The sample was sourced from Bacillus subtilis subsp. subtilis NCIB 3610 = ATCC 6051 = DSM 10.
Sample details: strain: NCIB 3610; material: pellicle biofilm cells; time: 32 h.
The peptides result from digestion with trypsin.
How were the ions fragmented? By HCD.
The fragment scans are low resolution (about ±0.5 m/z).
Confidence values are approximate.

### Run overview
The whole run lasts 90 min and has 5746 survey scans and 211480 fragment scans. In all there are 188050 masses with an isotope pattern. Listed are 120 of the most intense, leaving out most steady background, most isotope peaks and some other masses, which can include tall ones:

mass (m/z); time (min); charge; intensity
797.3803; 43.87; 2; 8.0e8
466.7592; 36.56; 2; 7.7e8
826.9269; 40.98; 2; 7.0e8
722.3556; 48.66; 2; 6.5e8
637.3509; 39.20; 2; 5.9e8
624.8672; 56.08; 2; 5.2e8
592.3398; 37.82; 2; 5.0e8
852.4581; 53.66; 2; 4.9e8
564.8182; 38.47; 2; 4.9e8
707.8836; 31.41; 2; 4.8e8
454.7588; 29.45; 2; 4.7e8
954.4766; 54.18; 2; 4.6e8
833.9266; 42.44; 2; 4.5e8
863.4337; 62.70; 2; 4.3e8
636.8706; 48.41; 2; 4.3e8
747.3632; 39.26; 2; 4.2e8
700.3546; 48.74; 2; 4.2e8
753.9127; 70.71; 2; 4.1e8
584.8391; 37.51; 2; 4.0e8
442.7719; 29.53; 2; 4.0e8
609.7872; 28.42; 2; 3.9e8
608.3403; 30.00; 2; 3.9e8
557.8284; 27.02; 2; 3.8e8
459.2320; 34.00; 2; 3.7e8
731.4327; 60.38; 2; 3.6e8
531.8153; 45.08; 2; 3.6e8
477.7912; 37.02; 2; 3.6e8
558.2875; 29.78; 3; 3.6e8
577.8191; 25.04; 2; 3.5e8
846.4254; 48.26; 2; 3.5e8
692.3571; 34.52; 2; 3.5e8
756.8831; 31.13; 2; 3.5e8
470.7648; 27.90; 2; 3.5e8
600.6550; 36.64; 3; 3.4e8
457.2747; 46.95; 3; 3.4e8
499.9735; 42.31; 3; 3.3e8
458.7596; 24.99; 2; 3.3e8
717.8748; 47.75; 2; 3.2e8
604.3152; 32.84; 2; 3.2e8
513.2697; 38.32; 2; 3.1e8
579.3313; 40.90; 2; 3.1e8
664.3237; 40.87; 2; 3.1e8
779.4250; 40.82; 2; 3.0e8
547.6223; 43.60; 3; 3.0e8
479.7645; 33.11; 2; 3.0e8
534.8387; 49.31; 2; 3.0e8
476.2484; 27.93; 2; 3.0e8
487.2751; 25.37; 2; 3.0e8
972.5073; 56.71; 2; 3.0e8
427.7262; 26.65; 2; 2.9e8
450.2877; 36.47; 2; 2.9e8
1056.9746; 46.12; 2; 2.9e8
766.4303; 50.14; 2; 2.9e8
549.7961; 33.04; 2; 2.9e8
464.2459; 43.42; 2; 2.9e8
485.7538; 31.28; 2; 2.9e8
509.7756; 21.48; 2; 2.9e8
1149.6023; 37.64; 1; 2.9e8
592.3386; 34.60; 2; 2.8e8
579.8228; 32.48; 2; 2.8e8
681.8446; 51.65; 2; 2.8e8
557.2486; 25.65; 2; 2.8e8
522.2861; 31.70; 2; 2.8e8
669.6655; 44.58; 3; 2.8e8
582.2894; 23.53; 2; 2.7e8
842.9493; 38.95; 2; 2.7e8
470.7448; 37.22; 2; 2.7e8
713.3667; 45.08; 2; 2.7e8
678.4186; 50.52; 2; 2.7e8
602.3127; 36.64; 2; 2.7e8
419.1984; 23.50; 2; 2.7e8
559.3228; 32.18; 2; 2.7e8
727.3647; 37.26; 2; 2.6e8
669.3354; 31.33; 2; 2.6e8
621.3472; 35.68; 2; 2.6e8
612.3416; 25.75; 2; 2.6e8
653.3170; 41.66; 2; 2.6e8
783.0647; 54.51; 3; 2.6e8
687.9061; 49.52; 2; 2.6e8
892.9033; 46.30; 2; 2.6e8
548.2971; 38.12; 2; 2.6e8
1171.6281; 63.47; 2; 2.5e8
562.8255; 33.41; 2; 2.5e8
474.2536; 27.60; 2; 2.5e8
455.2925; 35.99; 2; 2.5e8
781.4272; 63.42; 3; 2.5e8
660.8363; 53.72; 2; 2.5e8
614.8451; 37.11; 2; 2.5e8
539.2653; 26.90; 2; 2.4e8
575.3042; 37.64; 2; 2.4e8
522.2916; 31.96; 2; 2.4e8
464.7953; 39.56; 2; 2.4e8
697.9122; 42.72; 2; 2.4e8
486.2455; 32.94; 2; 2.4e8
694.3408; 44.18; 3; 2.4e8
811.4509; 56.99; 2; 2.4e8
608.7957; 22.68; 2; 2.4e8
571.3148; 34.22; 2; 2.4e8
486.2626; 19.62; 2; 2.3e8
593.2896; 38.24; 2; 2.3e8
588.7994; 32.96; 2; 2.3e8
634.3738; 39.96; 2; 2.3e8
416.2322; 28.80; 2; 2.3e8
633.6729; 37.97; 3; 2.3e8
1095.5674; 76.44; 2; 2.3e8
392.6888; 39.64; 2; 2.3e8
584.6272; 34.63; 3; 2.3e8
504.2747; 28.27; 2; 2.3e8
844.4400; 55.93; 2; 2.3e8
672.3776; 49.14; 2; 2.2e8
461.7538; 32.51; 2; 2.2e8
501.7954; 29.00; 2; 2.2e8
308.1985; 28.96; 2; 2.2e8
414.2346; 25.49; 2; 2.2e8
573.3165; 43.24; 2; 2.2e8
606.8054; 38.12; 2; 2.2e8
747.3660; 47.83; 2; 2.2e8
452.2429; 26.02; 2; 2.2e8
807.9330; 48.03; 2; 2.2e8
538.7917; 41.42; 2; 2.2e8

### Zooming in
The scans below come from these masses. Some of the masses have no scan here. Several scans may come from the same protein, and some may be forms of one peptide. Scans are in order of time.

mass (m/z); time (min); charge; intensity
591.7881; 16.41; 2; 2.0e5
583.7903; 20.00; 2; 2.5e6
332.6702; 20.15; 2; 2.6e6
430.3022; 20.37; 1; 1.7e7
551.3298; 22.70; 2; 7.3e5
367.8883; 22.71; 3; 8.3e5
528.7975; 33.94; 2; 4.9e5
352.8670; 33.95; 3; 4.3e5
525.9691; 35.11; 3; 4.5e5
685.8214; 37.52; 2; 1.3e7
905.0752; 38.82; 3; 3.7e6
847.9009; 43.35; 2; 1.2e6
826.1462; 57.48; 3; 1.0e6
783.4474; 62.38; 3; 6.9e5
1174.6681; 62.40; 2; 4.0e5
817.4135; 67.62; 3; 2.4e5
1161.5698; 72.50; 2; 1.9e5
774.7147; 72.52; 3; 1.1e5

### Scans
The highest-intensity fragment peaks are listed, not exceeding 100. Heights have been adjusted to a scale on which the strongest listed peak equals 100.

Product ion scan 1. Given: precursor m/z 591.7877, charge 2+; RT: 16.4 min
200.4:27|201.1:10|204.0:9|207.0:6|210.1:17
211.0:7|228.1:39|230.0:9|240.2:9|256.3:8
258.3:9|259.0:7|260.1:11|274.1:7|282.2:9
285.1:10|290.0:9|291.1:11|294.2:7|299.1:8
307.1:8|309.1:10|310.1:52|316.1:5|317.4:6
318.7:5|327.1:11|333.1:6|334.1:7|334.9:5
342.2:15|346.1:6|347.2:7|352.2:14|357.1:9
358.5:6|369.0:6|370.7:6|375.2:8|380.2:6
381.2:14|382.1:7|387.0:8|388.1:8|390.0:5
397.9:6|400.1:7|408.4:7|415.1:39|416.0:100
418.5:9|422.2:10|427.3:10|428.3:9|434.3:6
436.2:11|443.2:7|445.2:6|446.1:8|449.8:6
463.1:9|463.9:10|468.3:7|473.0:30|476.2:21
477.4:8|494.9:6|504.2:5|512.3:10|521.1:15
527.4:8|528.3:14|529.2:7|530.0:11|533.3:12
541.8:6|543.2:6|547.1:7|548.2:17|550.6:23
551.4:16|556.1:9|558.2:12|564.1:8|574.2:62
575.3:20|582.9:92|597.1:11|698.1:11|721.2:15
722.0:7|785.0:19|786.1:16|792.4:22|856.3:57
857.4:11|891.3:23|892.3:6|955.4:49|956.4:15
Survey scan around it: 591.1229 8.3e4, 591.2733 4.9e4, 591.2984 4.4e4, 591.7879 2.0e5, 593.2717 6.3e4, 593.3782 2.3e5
Matches:
1. QVVASTSESM(ox)K (0.99)
Protein: Uncharacterized ABC transporter permease YknZ (yknZ, O31712)
Fragment annotation:
- y2, 294.2
- y5, 597.1
- y6, 698.1
- y8, 856.3
- y9, 955.4
- b2, 228.1
- b3, 327.1
- b2-H2O, 210.1
- b3-H2O, 309.1
- b3-NH3, 310.1
- b4-H2O, 380.2
- b5-NH3, 468.3
- y3 or b4-NH3, 381.2
- p-H2O++, 582.9
- y8 M+1, 857.4
- y9 M+1, 956.4

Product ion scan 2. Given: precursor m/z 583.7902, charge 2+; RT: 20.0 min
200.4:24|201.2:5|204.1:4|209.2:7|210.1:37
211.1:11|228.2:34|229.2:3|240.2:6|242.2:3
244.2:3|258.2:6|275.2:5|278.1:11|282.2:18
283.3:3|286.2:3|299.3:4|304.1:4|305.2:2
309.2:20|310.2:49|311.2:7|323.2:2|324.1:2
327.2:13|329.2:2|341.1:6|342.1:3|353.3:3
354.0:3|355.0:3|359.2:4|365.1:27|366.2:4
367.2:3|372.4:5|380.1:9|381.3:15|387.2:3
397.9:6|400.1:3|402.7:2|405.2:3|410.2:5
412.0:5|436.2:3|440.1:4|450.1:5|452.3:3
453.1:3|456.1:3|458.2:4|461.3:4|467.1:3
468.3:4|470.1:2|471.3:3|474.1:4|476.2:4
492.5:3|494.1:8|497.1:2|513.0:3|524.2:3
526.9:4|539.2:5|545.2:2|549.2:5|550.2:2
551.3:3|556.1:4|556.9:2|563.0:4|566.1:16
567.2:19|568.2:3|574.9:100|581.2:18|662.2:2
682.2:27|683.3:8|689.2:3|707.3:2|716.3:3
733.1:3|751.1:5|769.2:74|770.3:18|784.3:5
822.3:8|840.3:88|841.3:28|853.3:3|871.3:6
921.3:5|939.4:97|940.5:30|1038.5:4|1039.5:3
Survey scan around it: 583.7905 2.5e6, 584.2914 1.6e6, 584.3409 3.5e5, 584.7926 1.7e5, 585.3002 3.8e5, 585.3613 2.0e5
Relative to scan 1, this peptide measures about 15.99 Da lighter. The peaks in common include that scan's b2 and b3. Moved by the same mass: scan 1's y2 to 278.1, y5 to 581.2, y6 to 682.2, y8 to 840.3, y9 to 939.4.
Matches:
1. QVVASTSESMK (0.99)
Protein: Uncharacterized ABC transporter permease YknZ (yknZ, O31712)
Fragment annotation:
- y2, 278.1
- y3, 365.1
- y4, 494.1
- y5, 581.2
- y6, 682.2
- y7, 769.2
- y8, 840.3
- y9, 939.4
- y10, 1038.5
- b2, 228.2
- b3, 327.2
- y4-H2O, 476.2
- y5-H2O++, 282.2
- y8-H2O, 822.3
- b2-H2O, 210.1
- b3-H2O, 309.2
- b3-NH3, 310.2
- b4-H2O, 380.1
- b5-NH3, 468.3
- b8-H2O, 784.3
- b9-H2O, 871.3
- p-H2O++, 574.9
- y3 M+1, 366.2
- y6 M+1, 683.3
- y7 M+1, 770.3
- y8 M+1, 841.3
- y9 M+1, 940.5
- y10 M+1, 1039.5

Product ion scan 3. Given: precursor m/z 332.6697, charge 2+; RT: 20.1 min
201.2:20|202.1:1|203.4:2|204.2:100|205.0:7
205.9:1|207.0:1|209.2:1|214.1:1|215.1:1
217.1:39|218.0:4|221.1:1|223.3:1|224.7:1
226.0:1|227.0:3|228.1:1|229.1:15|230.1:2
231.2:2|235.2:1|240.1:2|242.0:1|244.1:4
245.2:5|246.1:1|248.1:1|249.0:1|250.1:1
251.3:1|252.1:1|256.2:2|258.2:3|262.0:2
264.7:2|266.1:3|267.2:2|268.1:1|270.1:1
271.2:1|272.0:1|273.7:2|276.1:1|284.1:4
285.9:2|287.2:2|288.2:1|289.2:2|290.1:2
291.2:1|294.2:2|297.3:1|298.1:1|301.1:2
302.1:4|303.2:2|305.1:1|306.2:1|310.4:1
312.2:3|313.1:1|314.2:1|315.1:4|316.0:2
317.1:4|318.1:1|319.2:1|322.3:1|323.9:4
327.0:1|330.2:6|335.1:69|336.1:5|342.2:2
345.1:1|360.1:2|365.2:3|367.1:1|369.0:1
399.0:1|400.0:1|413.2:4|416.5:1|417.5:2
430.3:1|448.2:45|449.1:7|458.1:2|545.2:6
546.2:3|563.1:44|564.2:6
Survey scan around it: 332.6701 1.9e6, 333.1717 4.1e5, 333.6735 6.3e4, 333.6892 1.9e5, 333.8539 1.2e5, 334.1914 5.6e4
Matches: unassigned

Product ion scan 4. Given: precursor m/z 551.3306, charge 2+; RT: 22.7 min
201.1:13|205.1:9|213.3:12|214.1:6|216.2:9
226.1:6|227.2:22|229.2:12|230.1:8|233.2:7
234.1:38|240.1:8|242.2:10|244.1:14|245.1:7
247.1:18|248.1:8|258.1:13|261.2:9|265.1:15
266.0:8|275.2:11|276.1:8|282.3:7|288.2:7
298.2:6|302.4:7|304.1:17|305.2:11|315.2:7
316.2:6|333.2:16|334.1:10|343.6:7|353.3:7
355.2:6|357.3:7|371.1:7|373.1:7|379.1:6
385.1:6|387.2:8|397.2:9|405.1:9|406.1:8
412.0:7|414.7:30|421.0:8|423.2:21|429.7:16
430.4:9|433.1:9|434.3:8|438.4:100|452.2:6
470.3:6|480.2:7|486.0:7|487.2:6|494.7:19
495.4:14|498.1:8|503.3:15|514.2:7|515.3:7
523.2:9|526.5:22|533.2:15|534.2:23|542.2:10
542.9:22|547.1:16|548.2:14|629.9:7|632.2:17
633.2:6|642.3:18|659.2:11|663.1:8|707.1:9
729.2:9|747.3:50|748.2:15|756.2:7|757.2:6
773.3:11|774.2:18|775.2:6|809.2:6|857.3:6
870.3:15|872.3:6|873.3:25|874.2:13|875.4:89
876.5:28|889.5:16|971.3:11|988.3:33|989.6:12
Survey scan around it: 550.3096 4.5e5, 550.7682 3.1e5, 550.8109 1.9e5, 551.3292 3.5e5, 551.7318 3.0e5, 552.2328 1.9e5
Matches:
1. IIKDEGLVSK (0.99)
Protein: Probable cell wall elongation regulator TseB (tseB, P54396)
Fragment annotation:
- y2, 234.1
- y3, 333.2
- y5, 503.3
- y6, 632.2
- y7, 747.3
- y8, 875.4
- y8++, 438.4
- y9, 988.3
- y9++, 494.7
- b2, 227.2
- b3, 355.2
- b4, 470.3
- y3-H2O, 315.2
- y8-H2O, 857.3
- b4-H2O, 452.2
- p-H2O++, 542.2
- y6 M+1, 633.2
- y7 M+1, 748.2
- y8 M+1, 876.5

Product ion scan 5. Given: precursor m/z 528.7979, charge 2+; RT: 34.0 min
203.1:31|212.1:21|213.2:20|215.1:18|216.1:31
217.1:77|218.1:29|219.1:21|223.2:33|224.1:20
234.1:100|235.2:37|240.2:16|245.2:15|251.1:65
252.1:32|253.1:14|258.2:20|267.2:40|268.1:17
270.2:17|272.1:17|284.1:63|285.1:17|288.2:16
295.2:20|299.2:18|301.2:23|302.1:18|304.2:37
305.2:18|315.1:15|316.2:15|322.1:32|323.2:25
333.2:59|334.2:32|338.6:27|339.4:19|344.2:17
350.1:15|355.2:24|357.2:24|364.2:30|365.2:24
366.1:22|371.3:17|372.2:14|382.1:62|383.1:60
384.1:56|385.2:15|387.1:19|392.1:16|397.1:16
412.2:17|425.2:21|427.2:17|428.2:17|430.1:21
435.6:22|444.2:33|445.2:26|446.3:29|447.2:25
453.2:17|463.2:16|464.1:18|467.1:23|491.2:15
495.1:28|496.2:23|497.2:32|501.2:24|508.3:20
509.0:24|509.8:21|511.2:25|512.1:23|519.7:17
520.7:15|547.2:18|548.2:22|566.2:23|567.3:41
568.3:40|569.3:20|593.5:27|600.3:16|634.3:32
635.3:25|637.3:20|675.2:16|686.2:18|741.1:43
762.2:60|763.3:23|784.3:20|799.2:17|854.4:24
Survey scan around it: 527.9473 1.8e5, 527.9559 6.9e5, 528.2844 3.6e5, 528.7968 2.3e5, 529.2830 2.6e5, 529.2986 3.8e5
Matches:
1. MALSSVLAHK (0.90)
Protein: Uncharacterized ABC transporter permease YknZ (yknZ, O31712)
Fragment annotation:
- y2, 284.1
- y3, 355.2
- y5, 567.3
- y7, 741.1
- y8, 854.4
- b2, 203.1
- a3, 288.2
- p-H2O++, 519.7

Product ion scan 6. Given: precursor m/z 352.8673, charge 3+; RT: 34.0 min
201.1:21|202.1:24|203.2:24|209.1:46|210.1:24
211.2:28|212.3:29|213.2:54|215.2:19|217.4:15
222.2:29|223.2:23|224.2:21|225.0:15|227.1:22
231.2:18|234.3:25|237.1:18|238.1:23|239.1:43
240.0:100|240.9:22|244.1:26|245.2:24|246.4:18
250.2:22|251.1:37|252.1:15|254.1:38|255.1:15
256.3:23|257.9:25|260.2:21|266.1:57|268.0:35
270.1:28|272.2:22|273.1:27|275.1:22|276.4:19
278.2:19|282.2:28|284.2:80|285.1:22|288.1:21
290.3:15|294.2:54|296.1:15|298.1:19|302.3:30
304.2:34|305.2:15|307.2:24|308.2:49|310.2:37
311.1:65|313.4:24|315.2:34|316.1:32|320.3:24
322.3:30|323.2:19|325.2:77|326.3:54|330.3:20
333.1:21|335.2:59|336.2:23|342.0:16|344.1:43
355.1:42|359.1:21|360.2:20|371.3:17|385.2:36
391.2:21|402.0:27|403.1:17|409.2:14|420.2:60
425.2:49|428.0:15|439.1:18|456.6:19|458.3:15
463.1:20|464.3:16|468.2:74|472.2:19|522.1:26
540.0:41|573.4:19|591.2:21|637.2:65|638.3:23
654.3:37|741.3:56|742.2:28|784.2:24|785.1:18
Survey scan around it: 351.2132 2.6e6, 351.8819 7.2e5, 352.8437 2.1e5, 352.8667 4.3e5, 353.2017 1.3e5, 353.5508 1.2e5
Matches:
1. MALSSVLAHK (0.90)
Protein: Uncharacterized ABC transporter permease YknZ (yknZ, O31712)
Fragment annotation:
- y3, 355.1
- y4, 468.2
- y6, 654.3
- y7, 741.3
- y7++, 371.3
- y2-H2O, 266.1
- b3-H2O, 298.1
- a3, 288.1
- y2 or y5++, 284.2
- y7 M+1, 742.2

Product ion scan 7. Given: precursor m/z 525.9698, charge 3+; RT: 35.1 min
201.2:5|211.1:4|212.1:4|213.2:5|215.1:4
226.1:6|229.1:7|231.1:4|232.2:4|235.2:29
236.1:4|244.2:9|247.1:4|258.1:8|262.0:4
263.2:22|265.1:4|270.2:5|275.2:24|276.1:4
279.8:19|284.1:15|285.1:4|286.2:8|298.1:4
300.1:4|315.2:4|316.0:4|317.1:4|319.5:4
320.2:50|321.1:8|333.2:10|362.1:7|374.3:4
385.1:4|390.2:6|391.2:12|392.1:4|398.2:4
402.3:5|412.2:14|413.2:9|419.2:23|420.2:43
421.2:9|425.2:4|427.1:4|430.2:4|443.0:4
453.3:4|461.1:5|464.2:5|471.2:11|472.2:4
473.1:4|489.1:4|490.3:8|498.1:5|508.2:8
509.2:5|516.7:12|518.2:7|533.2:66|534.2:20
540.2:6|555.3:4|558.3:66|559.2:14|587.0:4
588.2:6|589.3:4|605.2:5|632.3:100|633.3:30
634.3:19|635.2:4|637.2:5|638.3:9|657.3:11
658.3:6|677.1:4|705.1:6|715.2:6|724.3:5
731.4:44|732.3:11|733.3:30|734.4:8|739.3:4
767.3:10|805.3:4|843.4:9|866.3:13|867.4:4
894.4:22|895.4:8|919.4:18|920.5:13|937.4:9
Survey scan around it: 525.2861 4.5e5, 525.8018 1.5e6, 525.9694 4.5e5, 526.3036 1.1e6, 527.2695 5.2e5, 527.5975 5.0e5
Matches:
1. KGTALYVWVPADKK (0.99)
Protein: Probable cell wall elongation regulator TseB (tseB, P54396)
Fragment annotation:
- y2, 275.2
- y3, 390.2
- y4, 461.1
- y5, 558.3
- y5++, 279.8
- y6, 657.3
- y7, 843.4
- y13++, 724.3
- b5, 471.2
- b7, 733.3
- b8, 919.4
- y2-NH3, 258.1
- y5-H2O, 540.2
- b5 M+1, 472.2
- y5 M+1, 559.2
- y6 M+1, 658.3
- b7 M+1, 734.4
- b8 M+1, 920.5

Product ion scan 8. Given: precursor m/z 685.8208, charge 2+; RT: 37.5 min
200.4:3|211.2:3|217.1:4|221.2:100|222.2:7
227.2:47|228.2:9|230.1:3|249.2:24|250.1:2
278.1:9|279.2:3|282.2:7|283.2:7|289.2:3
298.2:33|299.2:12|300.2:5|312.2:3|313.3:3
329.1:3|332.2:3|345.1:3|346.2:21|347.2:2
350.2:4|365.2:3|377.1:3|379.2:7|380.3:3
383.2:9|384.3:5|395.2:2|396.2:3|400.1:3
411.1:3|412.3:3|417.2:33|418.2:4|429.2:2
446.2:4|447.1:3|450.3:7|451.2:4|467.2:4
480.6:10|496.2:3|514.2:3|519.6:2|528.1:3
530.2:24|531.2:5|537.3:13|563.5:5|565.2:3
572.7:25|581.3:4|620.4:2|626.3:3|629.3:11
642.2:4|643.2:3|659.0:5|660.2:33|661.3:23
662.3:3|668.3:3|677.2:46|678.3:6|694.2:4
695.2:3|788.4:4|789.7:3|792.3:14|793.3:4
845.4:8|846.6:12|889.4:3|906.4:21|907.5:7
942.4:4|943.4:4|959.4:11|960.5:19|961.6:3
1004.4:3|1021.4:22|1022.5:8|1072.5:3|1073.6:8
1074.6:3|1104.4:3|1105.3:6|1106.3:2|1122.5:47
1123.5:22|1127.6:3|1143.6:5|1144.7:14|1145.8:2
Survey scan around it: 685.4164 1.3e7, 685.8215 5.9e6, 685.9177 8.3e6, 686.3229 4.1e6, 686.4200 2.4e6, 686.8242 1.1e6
Matches:
1. TFTDNDFLAGNR (0.99)
Protein: Uncharacterized ABC transporter permease YknZ (yknZ, O31712)
Fragment annotation:
- y2, 289.2
- y3, 346.2
- y4, 417.2
- y5, 530.2
- y7, 792.3
- y8, 906.4
- y9, 1021.4
- y10, 1122.5
- b2, 249.2
- b3, 350.2
- b6, 694.2
- y3-NH3, 329.1
- y8-NH3, 889.4
- y9-NH3, 1004.4
- b3-H2O, 332.2
- a2, 221.2
- y4 M+1, 418.2
- y5 M+1, 531.2
- y7 M+1, 793.3
- y8 M+1, 907.5
- y9 M+1, 1022.5
- y10 M+1, 1123.5

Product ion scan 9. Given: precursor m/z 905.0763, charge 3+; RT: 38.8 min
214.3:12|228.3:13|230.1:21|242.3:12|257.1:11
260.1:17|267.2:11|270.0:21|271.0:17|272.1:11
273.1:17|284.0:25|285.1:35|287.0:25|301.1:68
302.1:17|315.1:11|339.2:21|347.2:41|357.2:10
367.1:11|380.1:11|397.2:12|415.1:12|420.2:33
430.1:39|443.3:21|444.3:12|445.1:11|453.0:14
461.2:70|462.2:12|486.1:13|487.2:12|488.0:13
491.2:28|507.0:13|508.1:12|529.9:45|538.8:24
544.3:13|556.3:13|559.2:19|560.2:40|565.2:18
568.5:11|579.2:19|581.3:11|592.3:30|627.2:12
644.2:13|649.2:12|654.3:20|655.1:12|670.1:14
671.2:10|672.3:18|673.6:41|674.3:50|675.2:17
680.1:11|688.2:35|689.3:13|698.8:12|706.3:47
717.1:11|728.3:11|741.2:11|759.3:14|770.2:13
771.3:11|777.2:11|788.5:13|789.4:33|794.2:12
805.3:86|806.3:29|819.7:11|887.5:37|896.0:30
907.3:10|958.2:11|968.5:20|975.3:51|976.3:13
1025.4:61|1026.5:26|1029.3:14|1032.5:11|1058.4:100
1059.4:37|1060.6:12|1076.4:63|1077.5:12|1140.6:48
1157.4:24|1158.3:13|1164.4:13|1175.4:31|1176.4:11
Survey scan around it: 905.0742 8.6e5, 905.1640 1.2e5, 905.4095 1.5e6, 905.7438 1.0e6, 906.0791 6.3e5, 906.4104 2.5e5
Matches:
1. YHEEETDATVNGINDGYMNVNSLK (0.99)
Protein: Uncharacterized ABC transporter permease YknZ (yknZ, O31712)
Fragment annotation:
- y2, 260.1
- y3, 347.2
- y4, 461.2
- y5, 560.2
- y6, 674.3
- y7, 805.3
- y8, 968.5
- y9, 1025.4
- y10, 1140.6
- b2, 301.1
- b3, 430.1
- b4, 559.2
- b5, 688.2
- b6, 789.4
- b8, 975.3
- b9, 1076.4
- b9++, 538.8
- b10, 1175.4
- b12++, 673.6
- b9-H2O, 1058.4
- b10-H2O, 1157.4
- a2, 273.1
- y4 M+1, 462.2
- y6 M+1, 675.2
- b5 M+1, 689.3
- y7 M+1, 806.3
- b8 M+1, 976.3
- y9 M+1, 1026.5
- b9-H2O M+1, 1059.4
- b10-H2O M+1, 1158.3
- b10 M+1, 1176.4

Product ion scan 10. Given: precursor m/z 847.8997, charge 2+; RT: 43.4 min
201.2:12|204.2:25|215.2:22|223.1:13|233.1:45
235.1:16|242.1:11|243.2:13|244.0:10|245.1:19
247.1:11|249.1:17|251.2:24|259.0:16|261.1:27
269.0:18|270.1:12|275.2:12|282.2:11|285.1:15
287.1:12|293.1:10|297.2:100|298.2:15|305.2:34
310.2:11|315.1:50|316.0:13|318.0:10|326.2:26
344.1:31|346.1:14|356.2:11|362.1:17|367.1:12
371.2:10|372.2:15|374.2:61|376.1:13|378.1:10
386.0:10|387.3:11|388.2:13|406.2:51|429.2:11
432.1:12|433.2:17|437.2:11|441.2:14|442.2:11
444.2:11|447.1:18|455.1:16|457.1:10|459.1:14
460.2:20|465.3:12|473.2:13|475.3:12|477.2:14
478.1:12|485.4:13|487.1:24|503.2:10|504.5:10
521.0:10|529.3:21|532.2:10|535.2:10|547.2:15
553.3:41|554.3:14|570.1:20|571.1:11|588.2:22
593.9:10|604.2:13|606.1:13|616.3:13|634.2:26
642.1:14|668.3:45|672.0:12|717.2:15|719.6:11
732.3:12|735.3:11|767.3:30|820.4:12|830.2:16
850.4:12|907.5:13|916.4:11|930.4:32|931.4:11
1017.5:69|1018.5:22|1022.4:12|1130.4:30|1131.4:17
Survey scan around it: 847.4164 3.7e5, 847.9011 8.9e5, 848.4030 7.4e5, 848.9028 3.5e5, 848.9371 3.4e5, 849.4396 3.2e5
Matches:
1. EGQYSLSYVDFTTGK (0.99)
Protein: Probable cell wall elongation regulator TseB (tseB, P54396)
Fragment annotation:
- y2, 204.2
- y3, 305.2
- y4, 406.2
- y5, 553.3
- y6, 668.3
- y8, 930.4
- y9, 1017.5
- b3, 315.1
- y4-H2O, 388.2
- b3-H2O, 297.2
- b4-H2O, 460.2
- b5-H2O, 547.2
- a3, 287.1
- y5 M+1, 554.3
- y8 M+1, 931.4
- y9 M+1, 1018.5

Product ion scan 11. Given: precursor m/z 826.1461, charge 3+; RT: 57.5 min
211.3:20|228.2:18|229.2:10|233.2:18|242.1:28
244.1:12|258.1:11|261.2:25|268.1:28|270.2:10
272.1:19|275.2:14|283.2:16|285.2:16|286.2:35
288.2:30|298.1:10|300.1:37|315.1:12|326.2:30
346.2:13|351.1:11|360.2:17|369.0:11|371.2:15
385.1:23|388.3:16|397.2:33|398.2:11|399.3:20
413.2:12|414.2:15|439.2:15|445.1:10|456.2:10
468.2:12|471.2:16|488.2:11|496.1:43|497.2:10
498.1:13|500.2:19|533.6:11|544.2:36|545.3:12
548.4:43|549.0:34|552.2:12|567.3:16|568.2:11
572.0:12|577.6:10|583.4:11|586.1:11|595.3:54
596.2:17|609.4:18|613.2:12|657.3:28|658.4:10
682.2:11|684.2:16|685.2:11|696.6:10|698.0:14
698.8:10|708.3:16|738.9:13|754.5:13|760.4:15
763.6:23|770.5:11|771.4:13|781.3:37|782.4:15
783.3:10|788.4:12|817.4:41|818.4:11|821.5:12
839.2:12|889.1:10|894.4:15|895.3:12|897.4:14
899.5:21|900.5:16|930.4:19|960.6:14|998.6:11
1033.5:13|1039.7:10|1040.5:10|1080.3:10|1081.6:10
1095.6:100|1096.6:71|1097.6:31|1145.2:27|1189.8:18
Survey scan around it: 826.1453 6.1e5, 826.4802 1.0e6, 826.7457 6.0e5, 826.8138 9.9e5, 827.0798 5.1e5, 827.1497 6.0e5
Matches:
1. TSPLGEVVWINGQPVEIIGVLKK (0.99)
Protein: Uncharacterized ABC transporter permease YknZ (yknZ, O31712)
Fragment annotation:
- y2, 275.2
- y3, 388.3
- y5, 544.2
- y6, 657.3
- y7, 770.5
- y8, 899.5
- y9, 998.6
- y10, 1095.6
- y10++, 548.4
- y13++, 698.0
- y14++, 754.5
- y19++, 1039.7
- b3, 286.2
- b4, 399.3
- b5, 456.2
- b7, 684.2
- a3 or y2-NH3, 258.1
- y3-NH3 or a4, 371.2
- y5 M+1, 545.3
- y6 M+1, 658.4
- y10 M+1, 1096.6

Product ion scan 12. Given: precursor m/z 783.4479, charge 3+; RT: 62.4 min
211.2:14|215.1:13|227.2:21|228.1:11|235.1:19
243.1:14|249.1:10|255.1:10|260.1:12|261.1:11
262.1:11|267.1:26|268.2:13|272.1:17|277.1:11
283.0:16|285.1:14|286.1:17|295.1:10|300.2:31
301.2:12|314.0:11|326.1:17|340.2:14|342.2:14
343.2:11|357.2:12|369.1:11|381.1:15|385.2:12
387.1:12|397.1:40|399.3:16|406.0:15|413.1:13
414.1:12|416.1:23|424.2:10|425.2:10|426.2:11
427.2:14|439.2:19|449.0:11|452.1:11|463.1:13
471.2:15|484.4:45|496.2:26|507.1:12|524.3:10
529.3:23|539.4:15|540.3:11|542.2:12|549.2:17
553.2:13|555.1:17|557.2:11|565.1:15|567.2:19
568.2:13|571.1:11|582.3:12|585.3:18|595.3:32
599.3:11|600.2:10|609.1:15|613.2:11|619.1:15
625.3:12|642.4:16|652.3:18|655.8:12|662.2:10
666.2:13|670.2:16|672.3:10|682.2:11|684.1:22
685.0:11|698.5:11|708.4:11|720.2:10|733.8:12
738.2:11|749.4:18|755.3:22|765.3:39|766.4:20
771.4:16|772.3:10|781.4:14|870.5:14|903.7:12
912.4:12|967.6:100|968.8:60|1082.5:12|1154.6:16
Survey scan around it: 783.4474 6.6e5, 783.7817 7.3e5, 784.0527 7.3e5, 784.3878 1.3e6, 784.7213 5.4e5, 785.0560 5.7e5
Relative to scan 11, this peptide measures about 128.09 Da lighter. Recurring here: scan 11's b3. Shifted by that mass: that scan's y3 to 260.1 (y2 here), y5 to 416.1 (y4 here), y6 to 529.3 (y5 here), y7 to 642.4 (y6 here), y8 to 771.4 (y7 here).
Matches:
1. TSPLGEVVWINGQPVEIIGVLK (0.99)
Protein: Uncharacterized ABC transporter permease YknZ (yknZ, O31712)
Fragment annotation:
- y2, 260.1
- y4, 416.1
- y5, 529.3
- y6, 642.4
- y7, 771.4
- y8, 870.5
- y9, 967.6
- y9++, 484.4
- b3, 286.1
- b6, 585.3
- b10, 1082.5
- b8-H2O, 765.3
- b4 or y4-NH3, 399.3
- b8-H2O M+1, 766.4
- y7 M+1, 772.3

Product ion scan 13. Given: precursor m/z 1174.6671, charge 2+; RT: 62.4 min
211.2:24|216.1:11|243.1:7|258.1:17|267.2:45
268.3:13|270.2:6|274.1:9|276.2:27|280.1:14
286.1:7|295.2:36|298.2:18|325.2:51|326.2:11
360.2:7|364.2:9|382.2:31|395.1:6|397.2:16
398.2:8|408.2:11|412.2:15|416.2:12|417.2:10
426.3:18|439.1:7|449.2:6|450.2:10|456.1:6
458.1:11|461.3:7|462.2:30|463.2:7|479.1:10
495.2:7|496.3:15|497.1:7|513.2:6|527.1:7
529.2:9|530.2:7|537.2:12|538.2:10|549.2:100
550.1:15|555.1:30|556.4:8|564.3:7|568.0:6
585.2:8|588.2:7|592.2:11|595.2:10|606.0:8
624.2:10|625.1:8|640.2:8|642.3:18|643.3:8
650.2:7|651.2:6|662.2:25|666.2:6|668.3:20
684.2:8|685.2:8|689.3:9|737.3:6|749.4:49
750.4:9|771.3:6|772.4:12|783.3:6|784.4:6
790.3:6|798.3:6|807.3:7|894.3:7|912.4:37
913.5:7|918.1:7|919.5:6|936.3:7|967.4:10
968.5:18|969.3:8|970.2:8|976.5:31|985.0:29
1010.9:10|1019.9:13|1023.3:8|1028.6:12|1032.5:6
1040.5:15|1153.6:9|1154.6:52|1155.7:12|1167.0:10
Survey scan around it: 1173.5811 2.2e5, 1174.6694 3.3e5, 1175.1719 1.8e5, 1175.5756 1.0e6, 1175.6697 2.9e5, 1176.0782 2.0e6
The same neutral mass as scan 12, in a different charge state and at about the same time. Shared peaks include scan 12's b3, b6, y4, y5, y6, y7 and y9.
Matches:
1. TSPLGEVVWINGQPVEIIGVLK (0.90)
Protein: Uncharacterized ABC transporter permease YknZ (yknZ, O31712)
Fragment annotation:
- y4, 416.2
- y5, 529.2
- y6, 642.3
- y7, 771.3
- y9, 967.4
- b3, 286.1
- b5, 456.1
- b6, 585.2
- y2-NH3, 243.1
- a3, 258.1
- y6 M+1, 643.3

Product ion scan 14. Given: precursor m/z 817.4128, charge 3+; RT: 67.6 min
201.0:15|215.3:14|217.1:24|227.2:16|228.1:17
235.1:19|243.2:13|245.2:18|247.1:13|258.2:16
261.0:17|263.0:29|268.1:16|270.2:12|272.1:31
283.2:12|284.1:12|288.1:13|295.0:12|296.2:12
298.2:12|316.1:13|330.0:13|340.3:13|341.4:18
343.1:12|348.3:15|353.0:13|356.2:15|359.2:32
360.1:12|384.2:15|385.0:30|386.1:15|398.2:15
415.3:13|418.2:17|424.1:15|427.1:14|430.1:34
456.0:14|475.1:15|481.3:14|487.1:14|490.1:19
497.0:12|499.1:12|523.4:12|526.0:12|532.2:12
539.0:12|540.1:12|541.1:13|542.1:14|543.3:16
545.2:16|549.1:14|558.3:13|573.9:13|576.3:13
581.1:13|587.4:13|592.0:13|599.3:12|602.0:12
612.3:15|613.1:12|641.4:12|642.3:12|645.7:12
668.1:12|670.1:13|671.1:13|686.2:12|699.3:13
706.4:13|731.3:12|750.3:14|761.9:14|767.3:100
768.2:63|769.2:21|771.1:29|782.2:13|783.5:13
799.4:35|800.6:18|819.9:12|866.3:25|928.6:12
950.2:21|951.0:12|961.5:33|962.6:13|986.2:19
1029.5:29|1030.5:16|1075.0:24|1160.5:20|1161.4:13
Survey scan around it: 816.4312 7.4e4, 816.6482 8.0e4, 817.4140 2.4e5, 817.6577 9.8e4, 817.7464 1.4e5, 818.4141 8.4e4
Matches:
1. KVTGLLSFDLSEMYVPFNMMK (0.99)
Protein: Uncharacterized ABC transporter permease YknZ (yknZ, O31712)
Fragment annotation:
- y5, 670.1
- y6, 767.3
- y7, 866.3
- y8, 1029.5
- y9, 1160.5
- b2, 228.1
- b6, 612.3
- b7, 699.3
- b9, 961.5
- b9++ or b5-H2O, 481.3
- b12++ or y10++, 645.7
- y6 M+1, 768.2
- b9 M+1, 962.6
- y8 M+1, 1030.5
- y9 M+1, 1161.4

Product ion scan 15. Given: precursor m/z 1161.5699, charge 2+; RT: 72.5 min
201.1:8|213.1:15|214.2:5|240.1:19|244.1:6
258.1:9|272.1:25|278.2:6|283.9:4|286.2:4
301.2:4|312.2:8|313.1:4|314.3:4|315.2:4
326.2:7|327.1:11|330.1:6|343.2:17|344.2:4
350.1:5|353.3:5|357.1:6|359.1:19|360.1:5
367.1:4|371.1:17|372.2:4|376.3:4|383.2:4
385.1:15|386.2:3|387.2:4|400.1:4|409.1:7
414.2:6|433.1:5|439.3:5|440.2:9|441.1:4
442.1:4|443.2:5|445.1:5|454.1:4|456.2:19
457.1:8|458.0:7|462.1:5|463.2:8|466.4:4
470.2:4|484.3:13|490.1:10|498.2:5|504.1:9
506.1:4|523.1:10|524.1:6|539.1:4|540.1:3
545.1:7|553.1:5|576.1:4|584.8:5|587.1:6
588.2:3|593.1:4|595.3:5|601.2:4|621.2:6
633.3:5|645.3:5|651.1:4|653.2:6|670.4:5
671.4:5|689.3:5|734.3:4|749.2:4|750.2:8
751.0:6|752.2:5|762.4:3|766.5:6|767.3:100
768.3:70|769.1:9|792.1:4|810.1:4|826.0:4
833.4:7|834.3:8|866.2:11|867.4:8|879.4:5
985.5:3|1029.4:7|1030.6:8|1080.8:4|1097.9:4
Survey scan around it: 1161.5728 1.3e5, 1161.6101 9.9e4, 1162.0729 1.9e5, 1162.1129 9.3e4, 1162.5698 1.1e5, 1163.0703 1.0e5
Against scan 14, this peptide measures about 128.09 Da lighter. Shared peaks include scan 14's y6, y7 and y8. Shifted by that mass: that scan's b6 to 484.3 (b5 here), b9 to 833.4 (b8 here).
Matches:
1. VTGLLSFDLSEMYVPFNMMK (0.99)
Protein: Uncharacterized ABC transporter permease YknZ (yknZ, O31712)
Fragment annotation:
- y2, 278.2
- y3, 409.1
- y4, 523.1
- y6, 767.3
- y7, 866.2
- y8, 1029.4
- b2, 201.1
- b3, 258.1
- b4, 371.1
- b5, 484.3
- b8, 833.4
- y5-NH3, 653.2
- b3-H2O, 240.1
- a4, 343.2
- a5, 456.2
- b4 M+1, 372.2

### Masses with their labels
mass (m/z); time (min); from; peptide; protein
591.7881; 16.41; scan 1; QVVASTSESM(ox)K; yknZ
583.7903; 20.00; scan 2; QVVASTSESMK; yknZ
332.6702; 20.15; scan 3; no label; -
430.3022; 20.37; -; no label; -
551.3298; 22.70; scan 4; IIKDEGLVSK; tseB
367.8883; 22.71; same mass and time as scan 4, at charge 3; IIKDEGLVSK; tseB
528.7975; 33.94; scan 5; MALSSVLAHK; yknZ
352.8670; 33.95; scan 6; MALSSVLAHK; yknZ
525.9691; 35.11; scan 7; KGTALYVWVPADKK; tseB
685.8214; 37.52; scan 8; TFTDNDFLAGNR; yknZ
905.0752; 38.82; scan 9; YHEEETDATVNGINDGYMNVNSLK; yknZ
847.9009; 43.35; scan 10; EGQYSLSYVDFTTGK; tseB
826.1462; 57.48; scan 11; TSPLGEVVWINGQPVEIIGVLKK; yknZ
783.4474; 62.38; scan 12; TSPLGEVVWINGQPVEIIGVLK; yknZ
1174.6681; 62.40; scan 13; TSPLGEVVWINGQPVEIIGVLK; yknZ
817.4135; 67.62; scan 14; KVTGLLSFDLSEMYVPFNMMK; yknZ
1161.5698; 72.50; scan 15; VTGLLSFDLSEMYVPFNMMK; yknZ
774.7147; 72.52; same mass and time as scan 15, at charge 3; VTGLLSFDLSEMYVPFNMMK; yknZ

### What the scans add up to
- Scans 1, 2, 5, 6, 8, 9, 11, 12, 13, 14 and 15: 8 peptides of Uncharacterized ABC transporter permease YknZ (yknZ, O31712). These scans cover residues 9-18, 99-109, 112-135, 141-152 and 168-210 of its 397 residues.
- Scans 4, 7 and 10: 3 peptides of Probable cell wall elongation regulator TseB (tseB, P54396). These scans cover residues 75-88, 108-117 and 140-154 of its 161 residues.